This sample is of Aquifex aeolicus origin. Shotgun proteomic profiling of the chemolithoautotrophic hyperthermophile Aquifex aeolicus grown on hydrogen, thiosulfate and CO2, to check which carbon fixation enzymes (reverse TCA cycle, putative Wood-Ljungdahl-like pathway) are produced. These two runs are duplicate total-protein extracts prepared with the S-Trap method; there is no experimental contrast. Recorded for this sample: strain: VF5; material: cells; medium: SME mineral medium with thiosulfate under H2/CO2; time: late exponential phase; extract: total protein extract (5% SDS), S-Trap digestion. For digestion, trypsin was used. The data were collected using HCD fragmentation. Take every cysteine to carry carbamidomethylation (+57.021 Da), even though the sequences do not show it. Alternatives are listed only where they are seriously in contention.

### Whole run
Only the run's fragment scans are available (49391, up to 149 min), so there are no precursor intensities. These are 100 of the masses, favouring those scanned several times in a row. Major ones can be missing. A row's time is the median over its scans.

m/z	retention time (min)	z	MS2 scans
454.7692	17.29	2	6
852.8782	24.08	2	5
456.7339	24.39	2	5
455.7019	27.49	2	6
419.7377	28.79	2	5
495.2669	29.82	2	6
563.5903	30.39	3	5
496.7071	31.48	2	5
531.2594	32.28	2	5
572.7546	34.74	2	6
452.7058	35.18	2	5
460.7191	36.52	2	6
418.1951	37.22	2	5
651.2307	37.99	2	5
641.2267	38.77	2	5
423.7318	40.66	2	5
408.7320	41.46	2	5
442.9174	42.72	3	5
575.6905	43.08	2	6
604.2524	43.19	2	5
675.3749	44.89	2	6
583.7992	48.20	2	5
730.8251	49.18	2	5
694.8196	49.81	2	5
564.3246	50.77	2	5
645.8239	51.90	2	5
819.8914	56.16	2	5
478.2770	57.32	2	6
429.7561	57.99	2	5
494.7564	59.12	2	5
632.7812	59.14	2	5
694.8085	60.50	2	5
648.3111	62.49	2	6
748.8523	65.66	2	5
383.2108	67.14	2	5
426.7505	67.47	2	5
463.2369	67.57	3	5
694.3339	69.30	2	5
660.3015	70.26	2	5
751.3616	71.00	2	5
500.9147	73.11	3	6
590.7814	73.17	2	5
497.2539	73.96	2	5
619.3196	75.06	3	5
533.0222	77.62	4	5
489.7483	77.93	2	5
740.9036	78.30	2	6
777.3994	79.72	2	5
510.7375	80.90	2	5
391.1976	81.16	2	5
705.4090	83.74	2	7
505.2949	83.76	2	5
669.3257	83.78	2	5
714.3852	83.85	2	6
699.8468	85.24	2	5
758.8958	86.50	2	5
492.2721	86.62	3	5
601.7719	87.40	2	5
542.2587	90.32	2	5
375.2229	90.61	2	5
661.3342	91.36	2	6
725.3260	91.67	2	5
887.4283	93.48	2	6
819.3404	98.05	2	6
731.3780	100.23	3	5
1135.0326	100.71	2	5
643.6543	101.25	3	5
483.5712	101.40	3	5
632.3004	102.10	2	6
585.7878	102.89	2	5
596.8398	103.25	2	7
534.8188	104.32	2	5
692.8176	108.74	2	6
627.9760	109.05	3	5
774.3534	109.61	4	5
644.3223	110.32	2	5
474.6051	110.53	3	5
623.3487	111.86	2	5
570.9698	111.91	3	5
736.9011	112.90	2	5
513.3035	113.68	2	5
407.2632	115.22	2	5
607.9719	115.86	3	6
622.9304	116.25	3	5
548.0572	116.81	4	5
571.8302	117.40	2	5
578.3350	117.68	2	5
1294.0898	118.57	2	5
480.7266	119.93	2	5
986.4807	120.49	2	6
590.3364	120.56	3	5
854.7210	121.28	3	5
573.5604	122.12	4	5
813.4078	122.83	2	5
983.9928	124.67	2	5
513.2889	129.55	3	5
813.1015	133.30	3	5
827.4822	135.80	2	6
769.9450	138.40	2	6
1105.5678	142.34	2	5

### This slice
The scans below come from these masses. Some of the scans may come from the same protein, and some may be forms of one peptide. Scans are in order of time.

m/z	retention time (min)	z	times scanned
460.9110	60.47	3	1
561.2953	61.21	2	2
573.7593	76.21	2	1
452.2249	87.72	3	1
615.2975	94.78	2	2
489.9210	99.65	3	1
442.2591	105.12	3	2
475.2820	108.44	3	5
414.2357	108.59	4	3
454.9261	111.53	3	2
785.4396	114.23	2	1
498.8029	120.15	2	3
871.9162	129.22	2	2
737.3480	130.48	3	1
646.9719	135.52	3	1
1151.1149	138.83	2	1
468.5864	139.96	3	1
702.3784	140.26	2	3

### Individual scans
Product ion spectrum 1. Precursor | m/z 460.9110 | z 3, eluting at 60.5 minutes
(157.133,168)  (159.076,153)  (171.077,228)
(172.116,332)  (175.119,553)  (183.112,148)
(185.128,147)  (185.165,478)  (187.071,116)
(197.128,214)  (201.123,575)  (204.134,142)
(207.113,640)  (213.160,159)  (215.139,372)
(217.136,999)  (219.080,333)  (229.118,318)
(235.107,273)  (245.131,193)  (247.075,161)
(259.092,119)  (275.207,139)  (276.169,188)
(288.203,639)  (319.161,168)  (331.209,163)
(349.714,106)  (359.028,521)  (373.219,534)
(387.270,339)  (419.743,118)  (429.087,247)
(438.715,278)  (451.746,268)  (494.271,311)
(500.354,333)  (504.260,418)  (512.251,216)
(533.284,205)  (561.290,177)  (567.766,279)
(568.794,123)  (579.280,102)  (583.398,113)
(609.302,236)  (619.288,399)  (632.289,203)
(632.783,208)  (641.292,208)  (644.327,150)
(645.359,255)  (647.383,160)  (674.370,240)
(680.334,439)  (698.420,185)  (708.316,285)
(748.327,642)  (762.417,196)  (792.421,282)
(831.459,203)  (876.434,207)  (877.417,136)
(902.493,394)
Peak labels:
| m/z | ion |
|---|---|
| 217.136 | a2 |
| 245.131 | b2 |
| 275.207 | y2 |
| 451.746 | y8 2+ |
| 533.284 | y9 2+ |
| 568.794 | y10 2+ |
| 609.302 | b11-NH3 2+ |
| 831.459 | y7 |
| 902.493 | y8 |
Suggested sequence: MLAYANEEAIKK (probable)
From: Histidine biosynthesis bifunctional protein HisIE (hisI, O67780)
Another precursor seems to contribute: VEEFKEDMPTR (3+, m/z 460.89): y1 175.119, b2 229.118, y2 276.169, y3 373.219, y4 504.260, y5 619.288, y6 748.327

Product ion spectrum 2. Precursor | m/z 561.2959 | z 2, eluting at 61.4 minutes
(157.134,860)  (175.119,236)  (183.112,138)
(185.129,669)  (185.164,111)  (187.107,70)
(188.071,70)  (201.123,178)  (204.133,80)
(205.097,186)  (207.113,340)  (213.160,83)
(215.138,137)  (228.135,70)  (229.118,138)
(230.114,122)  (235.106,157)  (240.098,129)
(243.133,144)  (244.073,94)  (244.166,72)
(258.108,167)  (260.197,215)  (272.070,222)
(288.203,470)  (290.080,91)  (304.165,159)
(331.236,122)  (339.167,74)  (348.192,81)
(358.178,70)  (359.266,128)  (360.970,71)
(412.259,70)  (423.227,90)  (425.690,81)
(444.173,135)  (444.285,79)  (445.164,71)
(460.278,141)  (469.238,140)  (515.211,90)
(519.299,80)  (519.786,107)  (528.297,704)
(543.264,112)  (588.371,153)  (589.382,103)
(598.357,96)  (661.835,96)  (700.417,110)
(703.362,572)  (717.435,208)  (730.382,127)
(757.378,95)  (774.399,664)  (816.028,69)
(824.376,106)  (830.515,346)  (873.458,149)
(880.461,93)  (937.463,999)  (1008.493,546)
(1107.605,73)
Peak labels:
| m/z | ion |
|---|---|
| 157.134 | a2 |
| 185.129 | b2 |
| 207.113 | internal AY-CO |
| 235.106 | internal AY |
| 260.197 | y2 |
| 331.236 | y3 |
| 348.192 | b3 |
| 444.173 | internal ANEE |
| 460.278 | y4 |
| 469.238 | y8 2+ |
| 703.362 | y6 |
| 757.378 | y7-NH3 |
| 774.399 | y7 |
| 937.463 | y8 |
| 1008.493 | y9 |
Suggested sequence: LAYANEEAIK (confident)
From: Histidine biosynthesis bifunctional protein HisIE (hisI, O67780)

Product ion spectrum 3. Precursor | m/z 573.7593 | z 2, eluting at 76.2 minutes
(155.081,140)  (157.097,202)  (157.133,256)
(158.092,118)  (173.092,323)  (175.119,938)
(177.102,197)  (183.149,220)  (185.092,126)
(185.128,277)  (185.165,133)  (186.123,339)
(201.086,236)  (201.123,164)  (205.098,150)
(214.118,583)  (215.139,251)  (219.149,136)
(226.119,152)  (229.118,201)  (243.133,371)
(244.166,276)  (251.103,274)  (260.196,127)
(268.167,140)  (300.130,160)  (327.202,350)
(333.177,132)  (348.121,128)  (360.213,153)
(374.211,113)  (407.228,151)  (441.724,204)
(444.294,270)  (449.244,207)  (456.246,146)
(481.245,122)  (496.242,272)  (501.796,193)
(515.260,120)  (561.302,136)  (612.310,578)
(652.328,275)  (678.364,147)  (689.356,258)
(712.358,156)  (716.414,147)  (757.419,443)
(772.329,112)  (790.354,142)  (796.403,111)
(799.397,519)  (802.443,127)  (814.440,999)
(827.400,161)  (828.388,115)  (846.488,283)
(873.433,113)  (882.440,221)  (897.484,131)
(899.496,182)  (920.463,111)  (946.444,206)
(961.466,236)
Peak labels:
| m/z | ion |
|---|---|
| 173.092 | a2 |
| 201.086 | b2 |
| 333.177 | y3 |
| 348.121 | b3 |
| 496.242 | y4 |
| 652.328 | y6 |
| 799.397 | y7 |
| 882.440 | y8-CH4SO |
Suggested sequence: AEM[Oxidation]FGVYGEK (likely)
From: thioredoxin-dependent peroxiredoxin (aq_495, O66785), if the peptide is right

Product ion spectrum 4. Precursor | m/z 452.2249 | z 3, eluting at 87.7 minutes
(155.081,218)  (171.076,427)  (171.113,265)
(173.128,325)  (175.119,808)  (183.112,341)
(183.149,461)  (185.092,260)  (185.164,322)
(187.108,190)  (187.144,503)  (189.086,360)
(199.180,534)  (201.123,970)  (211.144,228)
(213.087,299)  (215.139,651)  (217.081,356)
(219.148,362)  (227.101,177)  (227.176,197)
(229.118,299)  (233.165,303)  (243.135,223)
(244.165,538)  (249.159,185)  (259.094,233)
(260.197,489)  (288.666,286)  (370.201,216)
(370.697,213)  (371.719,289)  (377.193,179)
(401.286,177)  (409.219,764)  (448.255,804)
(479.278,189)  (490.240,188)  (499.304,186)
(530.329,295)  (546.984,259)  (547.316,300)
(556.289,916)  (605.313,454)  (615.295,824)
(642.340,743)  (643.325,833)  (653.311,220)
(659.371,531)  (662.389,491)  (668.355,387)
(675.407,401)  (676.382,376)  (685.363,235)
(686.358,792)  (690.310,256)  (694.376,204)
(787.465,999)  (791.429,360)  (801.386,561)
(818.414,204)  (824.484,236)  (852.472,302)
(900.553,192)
Peak labels:
| m/z | ion |
|---|---|
| 175.119 | y1 |
| 185.092 | b3-H2O 2+ |
| 409.219 | y3 |
| 556.289 | y4 |
| 615.295 | b5 |
| 643.325 | y5 |
Suggested sequence: KEEIDPSFSFR (confident)
From: succinate dehydrogenase (frdB1, O66828)

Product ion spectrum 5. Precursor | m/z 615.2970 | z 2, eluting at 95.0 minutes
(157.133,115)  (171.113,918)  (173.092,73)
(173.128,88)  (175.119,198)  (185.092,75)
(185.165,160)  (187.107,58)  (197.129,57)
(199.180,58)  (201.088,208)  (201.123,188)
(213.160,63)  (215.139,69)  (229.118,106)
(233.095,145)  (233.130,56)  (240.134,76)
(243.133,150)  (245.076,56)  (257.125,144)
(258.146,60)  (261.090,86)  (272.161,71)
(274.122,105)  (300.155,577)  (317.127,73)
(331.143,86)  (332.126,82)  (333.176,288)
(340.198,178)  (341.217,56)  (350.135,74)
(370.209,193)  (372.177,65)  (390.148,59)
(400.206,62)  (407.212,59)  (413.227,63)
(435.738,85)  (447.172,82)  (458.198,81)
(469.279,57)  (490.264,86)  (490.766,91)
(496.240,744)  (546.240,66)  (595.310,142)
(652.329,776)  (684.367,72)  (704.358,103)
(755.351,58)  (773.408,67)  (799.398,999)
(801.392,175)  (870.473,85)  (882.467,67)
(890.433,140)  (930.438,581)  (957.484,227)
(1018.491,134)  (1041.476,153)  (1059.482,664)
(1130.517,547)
Peak labels:
| m/z | ion |
|---|---|
| 171.113 | b2 |
| 173.092 | internal AE-CO |
| 201.088 | internal AE |
| 233.095 | internal EM-CO |
| 258.146 | y2-H2O |
| 261.090 | internal EM |
| 272.161 | a3 |
| 300.155 | b3 |
| 332.126 | internal AEM |
| 333.176 | y3 |
| 350.135 | internal YGE |
| 400.206 | y7 2+ |
| 496.240 | y4 |
| 595.310 | y5 |
| 652.329 | y6 |
| 799.398 | y7 |
| 930.438 | y8 |
| 1041.476 | y9-H2O |
| 1059.482 | y9 |
| 1130.517 | y10 |
Suggested sequence: VAEMFGVYGEK (confident)
From: thioredoxin-dependent peroxiredoxin (aq_495, O66785)

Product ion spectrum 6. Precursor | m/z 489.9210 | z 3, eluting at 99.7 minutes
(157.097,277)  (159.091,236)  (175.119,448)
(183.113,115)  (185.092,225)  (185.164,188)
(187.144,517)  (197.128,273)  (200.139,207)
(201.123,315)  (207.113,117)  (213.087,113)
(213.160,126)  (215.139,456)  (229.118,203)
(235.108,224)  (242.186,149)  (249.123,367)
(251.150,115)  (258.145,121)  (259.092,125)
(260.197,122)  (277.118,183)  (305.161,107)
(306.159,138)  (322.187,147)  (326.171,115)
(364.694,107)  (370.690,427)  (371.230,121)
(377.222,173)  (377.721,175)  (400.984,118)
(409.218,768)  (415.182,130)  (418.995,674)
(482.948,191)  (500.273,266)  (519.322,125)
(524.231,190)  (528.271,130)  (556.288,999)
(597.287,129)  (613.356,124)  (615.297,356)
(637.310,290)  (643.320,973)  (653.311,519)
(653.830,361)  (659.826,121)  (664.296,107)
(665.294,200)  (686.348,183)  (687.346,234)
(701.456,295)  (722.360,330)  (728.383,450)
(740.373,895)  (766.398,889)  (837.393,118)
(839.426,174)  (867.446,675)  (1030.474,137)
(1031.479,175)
Against scan 4, this peptide measures about 113.09 Da heavier. Shared peaks include scan 4's y1, y3, y4 and y5. Shifted by that mass: scan 4's b5 to 728.383 (b6 here).
Peak labels:
| m/z | ion |
|---|---|
| 175.119 | y1 |
| 242.186 | b2 |
| 305.161 | y2-NH3 |
| 322.187 | y2 |
| 326.171 | internal IDP |
| 364.694 | b6 2+ |
| 370.690 | y6 2+ |
| 371.230 | b3 |
| 409.218 | y3 |
| 500.273 | b4 |
| 556.288 | y4 |
| 613.356 | b5 |
| 643.320 | y5 |
| 722.360 | y6-H2O |
| 728.383 | b6 |
| 740.373 | y6 |
| 837.393 | y7-H2O |
Suggested sequence: IKEEIDPSFSFR (confident)
From: succinate dehydrogenase (frdB1, O66828)

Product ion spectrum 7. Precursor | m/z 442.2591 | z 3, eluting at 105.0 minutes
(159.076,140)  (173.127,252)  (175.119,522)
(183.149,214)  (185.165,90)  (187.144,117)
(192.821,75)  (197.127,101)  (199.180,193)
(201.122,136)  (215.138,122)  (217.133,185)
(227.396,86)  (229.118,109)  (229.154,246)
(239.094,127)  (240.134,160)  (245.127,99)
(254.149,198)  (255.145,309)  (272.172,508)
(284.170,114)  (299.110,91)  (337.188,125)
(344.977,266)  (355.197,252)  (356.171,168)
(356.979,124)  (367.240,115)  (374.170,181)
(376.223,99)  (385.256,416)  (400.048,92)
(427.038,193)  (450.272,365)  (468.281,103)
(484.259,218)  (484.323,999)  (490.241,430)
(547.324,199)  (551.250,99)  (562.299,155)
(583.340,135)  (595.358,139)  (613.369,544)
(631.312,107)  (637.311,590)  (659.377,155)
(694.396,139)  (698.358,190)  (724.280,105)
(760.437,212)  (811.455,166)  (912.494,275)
Peak labels:
| m/z | ion |
|---|---|
| 175.119 | y1 |
| 201.122 | internal EV-CO |
| 217.133 | internal PF-CO |
| 229.118 | internal EV |
| 240.134 | b2-H2O |
| 245.127 | internal PF |
| 255.145 | y2-NH3 |
| 272.172 | y2 |
| 337.188 | b3-H2O |
| 355.197 | b3 |
| 374.170 | internal PFE |
| 385.256 | y3 |
| 450.272 | b4-H2O |
| 468.281 | b4 |
| 484.323 | y4 |
| 547.324 | b5-H2O |
| 595.358 | y5-H2O |
| 613.369 | y5 |
| 694.396 | b6-H2O |
| 760.437 | y6 |
Suggested sequence: EKPLPFEVLPR (confident)
From: Histidine biosynthesis bifunctional protein HisIE (hisI, O67780)

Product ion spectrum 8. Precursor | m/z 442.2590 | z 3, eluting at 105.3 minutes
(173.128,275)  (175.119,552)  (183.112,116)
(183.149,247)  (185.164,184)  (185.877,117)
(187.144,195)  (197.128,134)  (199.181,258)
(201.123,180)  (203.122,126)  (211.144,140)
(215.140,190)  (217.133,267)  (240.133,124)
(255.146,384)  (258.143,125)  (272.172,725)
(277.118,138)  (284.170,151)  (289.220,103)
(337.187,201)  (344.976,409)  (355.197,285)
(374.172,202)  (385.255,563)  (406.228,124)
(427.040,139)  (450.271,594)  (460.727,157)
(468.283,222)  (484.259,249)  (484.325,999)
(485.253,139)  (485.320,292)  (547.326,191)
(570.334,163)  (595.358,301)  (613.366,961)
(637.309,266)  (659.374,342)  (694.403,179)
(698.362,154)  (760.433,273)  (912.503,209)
The same precursor as scan 7 and at about the same time. Shared peaks include that scan's b3, b4, y1, y2, y3, y4, y5 and y6.
Peak labels:
| m/z | ion |
|---|---|
| 175.119 | y1 |
| 183.149 | internal PL-CO |
| 211.144 | internal PL |
| 240.133 | b2-H2O |
| 255.146 | y2-NH3 |
| 258.143 | b2 |
| 272.172 | y2 |
| 277.118 | internal FE |
| 337.187 | b3-H2O |
| 355.197 | b3 |
| 374.172 | internal PFE |
| 385.255 | y3 |
| 450.271 | b4-H2O |
| 468.283 | b4 |
| 484.325 | y4 |
| 547.326 | b5-H2O |
| 595.358 | y5-H2O |
| 613.366 | y5 |
| 760.433 | y6 |
Suggested sequence: EKPLPFEVLPR (confident)
From: Histidine biosynthesis bifunctional protein HisIE (hisI, O67780)

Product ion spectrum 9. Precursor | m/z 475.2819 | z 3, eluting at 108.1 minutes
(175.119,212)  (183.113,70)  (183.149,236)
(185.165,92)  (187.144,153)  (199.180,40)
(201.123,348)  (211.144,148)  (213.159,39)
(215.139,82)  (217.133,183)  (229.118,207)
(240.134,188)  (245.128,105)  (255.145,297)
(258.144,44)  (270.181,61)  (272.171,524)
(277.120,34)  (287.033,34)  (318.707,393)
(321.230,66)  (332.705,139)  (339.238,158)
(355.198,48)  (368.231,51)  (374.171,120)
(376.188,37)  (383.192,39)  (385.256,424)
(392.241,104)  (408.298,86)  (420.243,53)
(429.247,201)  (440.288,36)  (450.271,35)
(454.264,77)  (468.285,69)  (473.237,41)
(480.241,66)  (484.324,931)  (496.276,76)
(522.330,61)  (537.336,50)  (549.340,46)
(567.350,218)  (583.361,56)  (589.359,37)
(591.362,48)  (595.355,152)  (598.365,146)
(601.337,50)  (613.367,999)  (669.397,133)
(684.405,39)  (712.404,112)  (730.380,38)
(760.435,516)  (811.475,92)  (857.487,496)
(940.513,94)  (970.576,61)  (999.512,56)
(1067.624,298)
Compared with scan 7, this peptide measures about 99.07 Da heavier. Recurring here: scan 7's y1, y2, y3, y4, y5 and y6. Moved by the same mass: that scan's b3 to 454.264 (b4 here), b4 to 567.350 (b5 here).
Peak labels:
| m/z | ion |
|---|---|
| 175.119 | y1 |
| 183.149 | internal PL-CO |
| 185.165 | internal VL-CO |
| 201.123 | a2 |
| 211.144 | internal PL |
| 213.159 | internal VL |
| 217.133 | internal PF-CO |
| 229.118 | b2 |
| 240.134 | internal EK-H2O |
| 245.128 | internal PF |
| 255.145 | y2-NH3 |
| 258.144 | internal EK |
| 272.171 | y2 |
| 277.120 | internal FE |
| 332.705 | b6 2+ |
| 339.238 | internal KPL |
| 355.198 | internal EKP |
| 368.231 | y3-NH3 |
| 374.171 | internal PFE |
| 376.188 | internal FEV |
| 385.256 | y3 |
| 420.243 | y7-H2O 2+ |
| 429.247 | y7 2+ |
| 454.264 | b4 |
| 468.285 | internal EKPL |
| 473.237 | internal PFEV |
| 484.324 | y4 |
| 549.340 | b5-H2O |
| 567.350 | b5 |
| 589.359 | y10-H2O 2+ |
| 595.355 | y5-H2O |
| 598.365 | y10 2+ |
| 613.367 | y5 |
| 760.435 | y6 |
| 811.475 | b7 |
| 857.487 | y7 |
| 940.513 | b8 |
| 970.576 | y8 |
| 1067.624 | y9 |
Suggested sequence: VEKPLPFEVLPR (confident)
From: Histidine biosynthesis bifunctional protein HisIE (hisI, O67780)

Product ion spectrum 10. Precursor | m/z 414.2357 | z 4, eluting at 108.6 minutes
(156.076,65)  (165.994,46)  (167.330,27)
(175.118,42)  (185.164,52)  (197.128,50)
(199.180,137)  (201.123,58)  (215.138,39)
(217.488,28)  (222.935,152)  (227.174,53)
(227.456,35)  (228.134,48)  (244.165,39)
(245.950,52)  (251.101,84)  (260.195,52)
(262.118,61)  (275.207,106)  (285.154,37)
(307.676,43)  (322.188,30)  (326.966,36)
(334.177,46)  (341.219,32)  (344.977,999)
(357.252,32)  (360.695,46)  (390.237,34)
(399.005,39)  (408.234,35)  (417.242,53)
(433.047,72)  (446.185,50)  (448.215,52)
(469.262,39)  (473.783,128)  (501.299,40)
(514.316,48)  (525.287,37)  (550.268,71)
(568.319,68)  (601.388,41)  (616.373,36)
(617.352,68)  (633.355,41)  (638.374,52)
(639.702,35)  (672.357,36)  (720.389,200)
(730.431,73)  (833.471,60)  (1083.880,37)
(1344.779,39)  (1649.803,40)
Peak labels:
| m/z | ion |
|---|---|
| 275.207 | y2 |
| 285.154 | internal GLN |
| 334.177 | b3 |
| 360.695 | y6 2+ |
| 390.237 | y3 |
| 408.234 | y7-H2O 2+ |
| 417.242 | y7 2+ |
| 446.185 | internal SDKD |
| 448.215 | b4 |
| 473.783 | y8 2+ |
| 501.299 | y4-NH3 |
| 633.355 | y5 |
| 720.389 | y6 |
| 833.471 | y7 |
Suggested sequence: YGLNFILLSDKDKK (confident)
From: thioredoxin-dependent peroxiredoxin (aq_495, O66785)

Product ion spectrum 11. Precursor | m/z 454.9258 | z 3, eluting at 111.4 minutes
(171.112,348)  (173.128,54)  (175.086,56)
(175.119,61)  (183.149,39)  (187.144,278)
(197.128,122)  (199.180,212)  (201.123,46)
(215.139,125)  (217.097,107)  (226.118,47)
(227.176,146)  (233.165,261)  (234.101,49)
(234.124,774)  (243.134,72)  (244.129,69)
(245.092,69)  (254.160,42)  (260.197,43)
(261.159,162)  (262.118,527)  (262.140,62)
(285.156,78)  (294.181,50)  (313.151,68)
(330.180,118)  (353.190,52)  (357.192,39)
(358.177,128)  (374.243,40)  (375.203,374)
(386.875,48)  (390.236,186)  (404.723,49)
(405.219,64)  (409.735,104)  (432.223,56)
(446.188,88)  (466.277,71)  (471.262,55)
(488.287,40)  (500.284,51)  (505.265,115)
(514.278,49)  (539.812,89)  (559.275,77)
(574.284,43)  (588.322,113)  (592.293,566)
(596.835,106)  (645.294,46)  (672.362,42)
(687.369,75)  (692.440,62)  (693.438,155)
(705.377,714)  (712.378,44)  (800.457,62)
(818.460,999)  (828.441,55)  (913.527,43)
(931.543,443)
Peak labels:
| m/z | ion |
|---|---|
| 171.112 | b2 |
| 173.128 | internal LS-CO |
| 199.180 | internal IL-CO |
| 201.123 | internal LS |
| 227.176 | internal IL |
| 233.165 | internal FI-CO |
| 234.124 | internal NF-CO |
| 244.129 | y2-H2O |
| 261.159 | internal FI |
| 262.118 | internal NF |
| 262.140 | y2 |
| 285.156 | b3 |
| 353.190 | y6 2+ |
| 374.243 | internal FIL |
| 375.203 | internal LNF |
| 390.236 | y3 |
| 409.735 | y7 2+ |
| 432.223 | b4 |
| 446.188 | internal SDKD |
| 466.277 | y8 2+ |
| 488.287 | internal LNFI |
| 505.265 | y4 |
| 539.812 | y9 2+ |
| 574.284 | y5-H2O |
| 588.322 | y10-NH3 2+ |
| 592.293 | y5 |
| 596.835 | y10 2+ |
| 687.369 | y6-H2O |
| 705.377 | y6 |
| 800.457 | y7-H2O |
| 818.460 | y7 |
| 913.527 | y8-H2O |
| 931.543 | y8 |
Suggested sequence: GLNFILLSDKDK (confident)
From: thioredoxin-dependent peroxiredoxin (aq_495, O66785)

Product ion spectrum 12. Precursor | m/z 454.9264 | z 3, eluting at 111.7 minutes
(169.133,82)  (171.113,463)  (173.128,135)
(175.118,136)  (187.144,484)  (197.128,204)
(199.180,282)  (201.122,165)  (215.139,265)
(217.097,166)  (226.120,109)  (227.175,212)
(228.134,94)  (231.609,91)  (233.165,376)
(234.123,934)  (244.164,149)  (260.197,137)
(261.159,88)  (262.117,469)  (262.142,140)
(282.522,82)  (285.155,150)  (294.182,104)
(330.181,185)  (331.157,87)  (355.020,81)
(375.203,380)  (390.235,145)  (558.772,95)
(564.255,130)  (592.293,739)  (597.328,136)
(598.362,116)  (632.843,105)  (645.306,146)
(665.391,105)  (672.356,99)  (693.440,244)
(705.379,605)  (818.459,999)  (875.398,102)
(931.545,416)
The same precursor as scan 11 and at about the same time. Shared peaks include that scan's b2, b3, y2, y3, y5, y6, y7 and y8.
Peak labels:
| m/z | ion |
|---|---|
| 171.113 | b2 |
| 262.142 | y2 |
| 285.155 | b3 |
| 375.203 | internal LNF |
| 390.235 | y3 |
| 592.293 | y5 |
| 705.379 | y6 |
| 818.459 | y7 |
| 931.545 | y8 |
Suggested sequence: GLNFILLSDKDK (confident)
From: thioredoxin-dependent peroxiredoxin (aq_495, O66785)

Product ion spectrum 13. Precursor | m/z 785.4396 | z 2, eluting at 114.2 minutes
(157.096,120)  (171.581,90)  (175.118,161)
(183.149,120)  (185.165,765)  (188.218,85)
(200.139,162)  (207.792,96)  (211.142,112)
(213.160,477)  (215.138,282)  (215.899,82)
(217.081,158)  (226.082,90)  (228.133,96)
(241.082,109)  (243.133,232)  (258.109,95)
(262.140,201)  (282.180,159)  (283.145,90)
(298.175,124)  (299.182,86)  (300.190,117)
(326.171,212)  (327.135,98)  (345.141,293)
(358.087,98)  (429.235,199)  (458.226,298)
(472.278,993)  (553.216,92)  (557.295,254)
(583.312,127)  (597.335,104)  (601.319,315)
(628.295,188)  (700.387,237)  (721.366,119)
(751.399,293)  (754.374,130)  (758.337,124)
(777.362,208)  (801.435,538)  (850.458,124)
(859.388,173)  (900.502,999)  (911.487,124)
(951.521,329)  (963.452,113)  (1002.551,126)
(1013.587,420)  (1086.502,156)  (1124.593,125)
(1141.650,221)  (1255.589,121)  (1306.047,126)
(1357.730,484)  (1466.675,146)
Peak labels:
| m/z | ion |
|---|---|
| 183.149 | internal PL-CO |
| 185.165 | a2 |
| 211.142 | internal PL |
| 213.160 | b2 |
| 217.081 | internal SE |
| 258.109 | internal EQ |
| 262.140 | y2 |
| 282.180 | b3-H2O |
| 300.190 | b3 |
| 326.171 | internal VEP |
| 345.141 | internal SEQ |
| 429.235 | b4 |
| 458.226 | internal LSEQ |
| 472.278 | y4 |
| 557.295 | b5 |
| 583.312 | y5-H2O |
| 601.319 | y5 |
| 700.387 | y6 |
| 801.435 | y7 |
| 900.502 | y8 |
| 1013.587 | y9 |
| 1141.650 | y10 |
| 1357.730 | y12 |
Suggested sequence: VLSEQIVTVEPLDK (confident)
From: succinate dehydrogenase (frdB1, O66828)

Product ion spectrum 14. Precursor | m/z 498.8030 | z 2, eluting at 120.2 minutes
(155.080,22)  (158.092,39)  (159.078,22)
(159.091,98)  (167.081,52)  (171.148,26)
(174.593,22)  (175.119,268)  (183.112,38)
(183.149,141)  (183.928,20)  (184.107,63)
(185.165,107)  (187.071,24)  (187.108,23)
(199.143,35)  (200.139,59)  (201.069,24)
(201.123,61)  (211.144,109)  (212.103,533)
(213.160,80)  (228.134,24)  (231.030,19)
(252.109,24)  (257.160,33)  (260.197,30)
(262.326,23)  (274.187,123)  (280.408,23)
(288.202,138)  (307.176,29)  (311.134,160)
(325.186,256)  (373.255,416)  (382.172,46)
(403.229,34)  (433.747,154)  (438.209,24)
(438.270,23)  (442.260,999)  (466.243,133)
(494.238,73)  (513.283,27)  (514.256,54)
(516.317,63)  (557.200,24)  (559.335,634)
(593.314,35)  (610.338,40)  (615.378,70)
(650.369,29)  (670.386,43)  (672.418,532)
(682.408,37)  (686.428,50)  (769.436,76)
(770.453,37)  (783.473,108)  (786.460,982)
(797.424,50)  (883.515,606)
Peak labels: -
Suggested sequence: not identified

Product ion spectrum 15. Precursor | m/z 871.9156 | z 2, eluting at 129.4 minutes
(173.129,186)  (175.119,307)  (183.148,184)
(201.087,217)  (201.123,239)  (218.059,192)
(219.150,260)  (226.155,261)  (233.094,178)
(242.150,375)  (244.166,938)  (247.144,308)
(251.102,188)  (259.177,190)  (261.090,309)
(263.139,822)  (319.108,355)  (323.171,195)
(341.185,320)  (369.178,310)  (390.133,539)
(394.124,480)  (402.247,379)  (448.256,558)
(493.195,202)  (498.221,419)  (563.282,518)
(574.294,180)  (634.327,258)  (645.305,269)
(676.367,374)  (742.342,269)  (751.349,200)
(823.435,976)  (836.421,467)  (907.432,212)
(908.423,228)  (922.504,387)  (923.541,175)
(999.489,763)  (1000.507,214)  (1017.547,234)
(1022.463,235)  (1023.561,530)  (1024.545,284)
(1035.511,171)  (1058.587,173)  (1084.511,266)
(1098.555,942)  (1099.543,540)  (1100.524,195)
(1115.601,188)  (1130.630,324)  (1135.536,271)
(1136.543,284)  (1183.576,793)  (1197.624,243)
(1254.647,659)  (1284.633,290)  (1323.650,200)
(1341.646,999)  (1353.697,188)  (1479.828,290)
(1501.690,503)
Peak labels:
| m/z | ion |
|---|---|
| 226.155 | y2-H2O |
| 242.150 | b3 |
| 244.166 | y2 |
| 319.108 | internal CGT |
| 448.256 | y4 |
| 563.282 | y5 |
| 676.367 | y6 |
| 742.342 | y13-H2O 2+ |
| 751.349 | y13 2+ |
| 823.435 | y7 |
| 922.504 | y8 |
| 1023.561 | y9 |
| 1183.576 | y10 |
| 1284.633 | y11 |
| 1323.650 | y12-H2O |
| 1341.646 | y12 |
| 1501.690 | y13 |
Suggested sequence: AGICGTCTVFIDGFPK (confident)
From: succinate dehydrogenase (frdB1, O66828)
Another precursor seems to contribute: DYDVILDGTDNFPTR (2+, m/z 870.91): y1 175.119, b3 394.124, b4 493.195, y5 634.327, y8 907.432, y10 1135.536

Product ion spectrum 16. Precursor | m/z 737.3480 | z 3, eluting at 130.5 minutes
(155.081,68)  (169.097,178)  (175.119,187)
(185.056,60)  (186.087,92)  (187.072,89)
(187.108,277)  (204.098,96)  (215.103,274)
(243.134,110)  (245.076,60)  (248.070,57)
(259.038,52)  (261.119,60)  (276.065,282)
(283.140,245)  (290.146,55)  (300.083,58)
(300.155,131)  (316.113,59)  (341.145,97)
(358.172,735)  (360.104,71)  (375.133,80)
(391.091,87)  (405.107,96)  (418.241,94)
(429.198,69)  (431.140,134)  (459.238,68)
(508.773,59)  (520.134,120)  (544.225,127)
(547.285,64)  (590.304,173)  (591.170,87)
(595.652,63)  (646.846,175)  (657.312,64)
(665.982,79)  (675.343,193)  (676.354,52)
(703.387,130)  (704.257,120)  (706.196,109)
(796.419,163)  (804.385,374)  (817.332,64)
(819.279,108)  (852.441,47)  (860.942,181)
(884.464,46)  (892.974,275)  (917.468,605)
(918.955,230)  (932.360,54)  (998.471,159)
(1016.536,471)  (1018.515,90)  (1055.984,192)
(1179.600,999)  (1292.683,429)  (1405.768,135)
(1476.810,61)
Peak labels:
| m/z | ion |
|---|---|
| 175.119 | y1 |
| 187.072 | internal DA |
| 187.108 | a2 |
| 215.103 | b2 |
| 243.134 | internal IE |
| 245.076 | internal DE |
| 248.070 | internal DC-CO |
| 276.065 | internal DC |
| 290.146 | y2 |
| 300.155 | internal DAL |
| 316.113 | internal EDA |
| 360.104 | internal DED |
| 375.133 | b3 |
| 391.091 | internal DCD |
| 405.107 | internal CDE |
| 418.241 | y3 |
| 429.198 | internal EDAL |
| 431.140 | internal DEDA |
| 459.238 | y7 2+ |
| 508.773 | y8 2+ |
| 520.134 | internal DCDE |
| 547.285 | y4 |
| 590.304 | y9 2+ |
| 646.846 | y10 2+ |
| 665.982 | y16 3+ |
| 675.343 | y5 |
| 703.387 | y11 2+ |
| 796.419 | y13 2+ |
| 804.385 | y6 |
| 860.942 | y14 2+ |
| 917.468 | y7 |
| 998.471 | y16 2+ |
| 1016.536 | y8 |
| 1055.984 | y17 2+ |
| 1179.600 | y9 |
| 1292.683 | y10 |
| 1405.768 | y11 |
| 1476.810 | y12 |
Suggested sequence: VDCDEDALIYVIEQEKDR (confident)
From: Histidine biosynthesis bifunctional protein HisIE (hisI, O67780)

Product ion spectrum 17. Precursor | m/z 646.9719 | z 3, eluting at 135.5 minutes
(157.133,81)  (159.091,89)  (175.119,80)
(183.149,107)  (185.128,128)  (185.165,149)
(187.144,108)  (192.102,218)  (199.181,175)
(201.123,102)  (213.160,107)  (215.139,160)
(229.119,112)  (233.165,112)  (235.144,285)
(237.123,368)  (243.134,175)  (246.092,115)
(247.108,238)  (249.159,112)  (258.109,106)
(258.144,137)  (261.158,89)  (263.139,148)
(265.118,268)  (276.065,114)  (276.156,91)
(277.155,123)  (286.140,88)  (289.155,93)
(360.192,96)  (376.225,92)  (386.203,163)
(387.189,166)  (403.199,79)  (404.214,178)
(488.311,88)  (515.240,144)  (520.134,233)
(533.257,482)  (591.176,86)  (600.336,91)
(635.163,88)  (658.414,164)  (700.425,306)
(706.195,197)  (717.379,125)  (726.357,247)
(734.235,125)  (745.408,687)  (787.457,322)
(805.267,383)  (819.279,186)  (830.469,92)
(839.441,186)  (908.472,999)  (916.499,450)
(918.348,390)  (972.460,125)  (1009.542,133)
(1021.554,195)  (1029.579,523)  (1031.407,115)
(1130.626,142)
Relative to scan 16, this peptide measures about 271.13 Da lighter. Shifted by that mass: that scan's y4 to 276.156 (y2 here), y5 to 404.214 (y3 here), y6 to 533.257 (y4 here), y8 to 745.408 (y6 here), y9 to 908.472 (y7 here).
Peak labels:
| m/z | ion |
|---|---|
| 258.144 | y2-H2O |
| 276.156 | y2 |
| 376.225 | internal IYV |
| 386.203 | y3-H2O |
| 387.189 | y3-NH3 |
| 404.214 | y3 |
| 520.134 | internal DCDE |
| 533.257 | y4 |
| 734.235 | b6 |
| 745.408 | y6 |
| 805.267 | b7 |
| 908.472 | y7 |
| 918.348 | b8 |
| 1021.554 | y8 |
Suggested sequence: VDCDEDALIYVIEQEK (confident)
From: Histidine biosynthesis bifunctional protein HisIE (hisI, O67780)

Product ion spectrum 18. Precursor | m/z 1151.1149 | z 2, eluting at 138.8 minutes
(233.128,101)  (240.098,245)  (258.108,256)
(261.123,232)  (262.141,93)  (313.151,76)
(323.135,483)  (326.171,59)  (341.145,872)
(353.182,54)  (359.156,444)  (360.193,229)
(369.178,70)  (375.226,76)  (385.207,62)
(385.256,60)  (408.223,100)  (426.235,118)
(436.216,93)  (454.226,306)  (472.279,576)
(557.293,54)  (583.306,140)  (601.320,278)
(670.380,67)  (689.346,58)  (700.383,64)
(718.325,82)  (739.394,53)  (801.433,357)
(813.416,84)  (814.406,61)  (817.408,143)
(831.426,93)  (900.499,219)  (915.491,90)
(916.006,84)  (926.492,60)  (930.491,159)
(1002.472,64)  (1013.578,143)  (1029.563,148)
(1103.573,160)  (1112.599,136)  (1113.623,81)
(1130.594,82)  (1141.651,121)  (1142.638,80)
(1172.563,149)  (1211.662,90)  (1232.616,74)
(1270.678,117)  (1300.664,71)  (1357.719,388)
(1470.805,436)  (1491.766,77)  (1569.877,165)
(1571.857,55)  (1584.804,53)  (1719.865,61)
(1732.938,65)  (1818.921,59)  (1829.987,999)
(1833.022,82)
Against scan 13, the neutral mass is about 731.35 Da heavier. Recurring here: that scan's y4, y5, y6, y7, y8, y9, y10 and y12.
Peak labels:
| m/z | ion |
|---|---|
| 233.128 | internal PY-CO |
| 240.098 | b2-H2O |
| 258.108 | b2 |
| 261.123 | internal PY |
| 262.141 | y2 |
| 326.171 | internal VEP |
| 341.145 | b3-H2O |
| 359.156 | b3 |
| 360.193 | internal PYV |
| 375.226 | y3 |
| 454.226 | b4-H2O |
| 472.279 | y4 |
| 583.306 | y5-H2O |
| 601.320 | y5 |
| 689.346 | internal PYVLSE |
| 700.383 | y6 |
| 801.433 | y7 |
| 813.416 | b7-H2O |
| 814.406 | b7-NH3 |
| 831.426 | b7 |
| 900.499 | y8 |
| 915.491 | y16 2+ |
| 926.492 | b8-H2O |
| 1013.578 | y9 |
| 1141.651 | y10 |
| 1270.678 | y11 |
| 1357.719 | y12 |
| 1470.805 | y13 |
| 1569.877 | y14 |
| 1584.804 | b14-NH3 |
| 1732.938 | y15 |
| 1829.987 | b16 |
Suggested sequence: EQTLPYVLSEQIVTVEPLDK (confident)
From: succinate dehydrogenase (frdB1, O66828)

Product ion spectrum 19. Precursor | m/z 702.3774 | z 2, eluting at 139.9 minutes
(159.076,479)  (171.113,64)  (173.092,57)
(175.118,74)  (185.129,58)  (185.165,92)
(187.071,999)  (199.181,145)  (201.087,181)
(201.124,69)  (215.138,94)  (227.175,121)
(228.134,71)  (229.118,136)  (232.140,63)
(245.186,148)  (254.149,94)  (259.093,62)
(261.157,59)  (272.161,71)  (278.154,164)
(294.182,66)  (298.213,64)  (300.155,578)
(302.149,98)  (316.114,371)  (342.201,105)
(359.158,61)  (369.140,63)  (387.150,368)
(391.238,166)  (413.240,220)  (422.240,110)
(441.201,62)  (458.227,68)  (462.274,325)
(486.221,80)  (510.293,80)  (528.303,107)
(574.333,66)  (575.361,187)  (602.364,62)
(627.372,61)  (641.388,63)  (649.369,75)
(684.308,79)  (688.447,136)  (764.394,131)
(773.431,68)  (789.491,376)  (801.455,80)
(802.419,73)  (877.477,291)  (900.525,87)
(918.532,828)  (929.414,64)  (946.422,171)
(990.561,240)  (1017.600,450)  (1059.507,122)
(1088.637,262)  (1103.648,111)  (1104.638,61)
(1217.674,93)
Peak labels:
| m/z | ion |
|---|---|
| 159.076 | a2 |
| 171.113 | internal AV |
| 173.092 | internal EA-CO |
| 185.129 | internal IA |
| 187.071 | b2 |
| 199.181 | internal LI-CO |
| 201.087 | internal EA |
| 201.124 | internal VE-CO |
| 215.138 | internal TL |
| 227.175 | internal LI |
| 229.118 | internal VE |
| 259.093 | internal EE |
| 278.154 | y2 |
| 298.213 | internal LIA |
| 300.155 | internal EAV |
| 316.114 | b3 |
| 359.158 | a4 |
| 369.140 | b4-H2O |
| 387.150 | b4 |
| 391.238 | y3 |
| 458.227 | a5 |
| 462.274 | y4 |
| 486.221 | b5 |
| 575.361 | y5 |
| 688.447 | y6 |
| 789.491 | y7 |
| 900.525 | y8-H2O |
| 918.532 | y8 |
| 1017.600 | y9 |
| 1088.637 | y10 |
| 1217.674 | y11 |
Suggested sequence: GEEAVETLIALMK (confident)
From: Histidine biosynthesis bifunctional protein HisIE (hisI, O67780)

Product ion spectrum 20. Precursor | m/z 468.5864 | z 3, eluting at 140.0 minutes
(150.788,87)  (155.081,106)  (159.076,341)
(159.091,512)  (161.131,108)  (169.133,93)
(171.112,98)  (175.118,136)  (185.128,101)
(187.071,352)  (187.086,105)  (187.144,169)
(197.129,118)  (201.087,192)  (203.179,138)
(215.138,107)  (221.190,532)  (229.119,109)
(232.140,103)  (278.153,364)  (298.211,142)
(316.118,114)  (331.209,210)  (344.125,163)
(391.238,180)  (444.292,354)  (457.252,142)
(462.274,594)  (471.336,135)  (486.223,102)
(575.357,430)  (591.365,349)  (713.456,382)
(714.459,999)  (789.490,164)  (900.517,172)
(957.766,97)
The same neutral mass as scan 19, in a different charge state and at about the same time. Recurring here: that scan's b2, b3, b5, y2, y3, y4, y5 and y7.
Peak labels:
| m/z | ion |
|---|---|
| 159.076 | a2 |
| 187.071 | b2 |
| 278.153 | y2 |
| 298.211 | internal LIA |
| 316.118 | b3 |
| 391.238 | y3 |
| 462.274 | y4 |
| 486.223 | b5 |
| 575.357 | y5 |
| 789.490 | y7 |
| 900.517 | y8-H2O |
Suggested sequence: GEEAVETLIALMK (confident)
From: Histidine biosynthesis bifunctional protein HisIE (hisI, O67780)

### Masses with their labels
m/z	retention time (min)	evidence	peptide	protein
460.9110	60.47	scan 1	MLAYANEEAIKK	hisI
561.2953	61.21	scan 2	LAYANEEAIK	hisI
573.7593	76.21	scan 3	AEM[Oxidation]FGVYGEK (uncertain)	thioredoxin-dependent peroxiredoxin (O66785), if the peptide is right
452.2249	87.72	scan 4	KEEIDPSFSFR	frdB1
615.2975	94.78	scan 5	VAEMFGVYGEK	thioredoxin-dependent peroxiredoxin (O66785)
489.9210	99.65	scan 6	IKEEIDPSFSFR	frdB1
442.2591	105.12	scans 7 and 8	EKPLPFEVLPR	hisI
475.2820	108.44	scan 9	VEKPLPFEVLPR	hisI
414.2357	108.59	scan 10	YGLNFILLSDKDKK	thioredoxin-dependent peroxiredoxin (O66785)
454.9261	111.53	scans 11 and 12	GLNFILLSDKDK	thioredoxin-dependent peroxiredoxin (O66785)
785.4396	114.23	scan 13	VLSEQIVTVEPLDK	frdB1
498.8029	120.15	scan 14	unassigned	-
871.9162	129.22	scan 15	AGICGTCTVFIDGFPK	frdB1
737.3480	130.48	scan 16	VDCDEDALIYVIEQEKDR	hisI
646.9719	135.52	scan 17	VDCDEDALIYVIEQEK	hisI
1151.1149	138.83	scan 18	EQTLPYVLSEQIVTVEPLDK	frdB1
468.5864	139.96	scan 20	GEEAVETLIALMK	hisI
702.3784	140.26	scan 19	GEEAVETLIALMK	hisI

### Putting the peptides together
- Scans 1, 2, 7, 8, 9, 16, 17, 19 and 20: 7 peptides of Histidine biosynthesis bifunctional protein HisIE (hisI, O67780). These scans cover residues 26-37, 72-89, 108-119 and 153-165 of its 205 residues.
- Scans 4, 6, 13, 15 and 18: 5 peptides of succinate dehydrogenase (frdB1, O66828). These scans cover residues 42-53, 58-73 and 78-97 of its 230 residues.
- Scans 5, 10, 11 and 12: 3 peptides of thioredoxin-dependent peroxiredoxin (aq_495, O66785). These scans cover residues 87-111 of its 161 residues. Scan 3 may belong here too.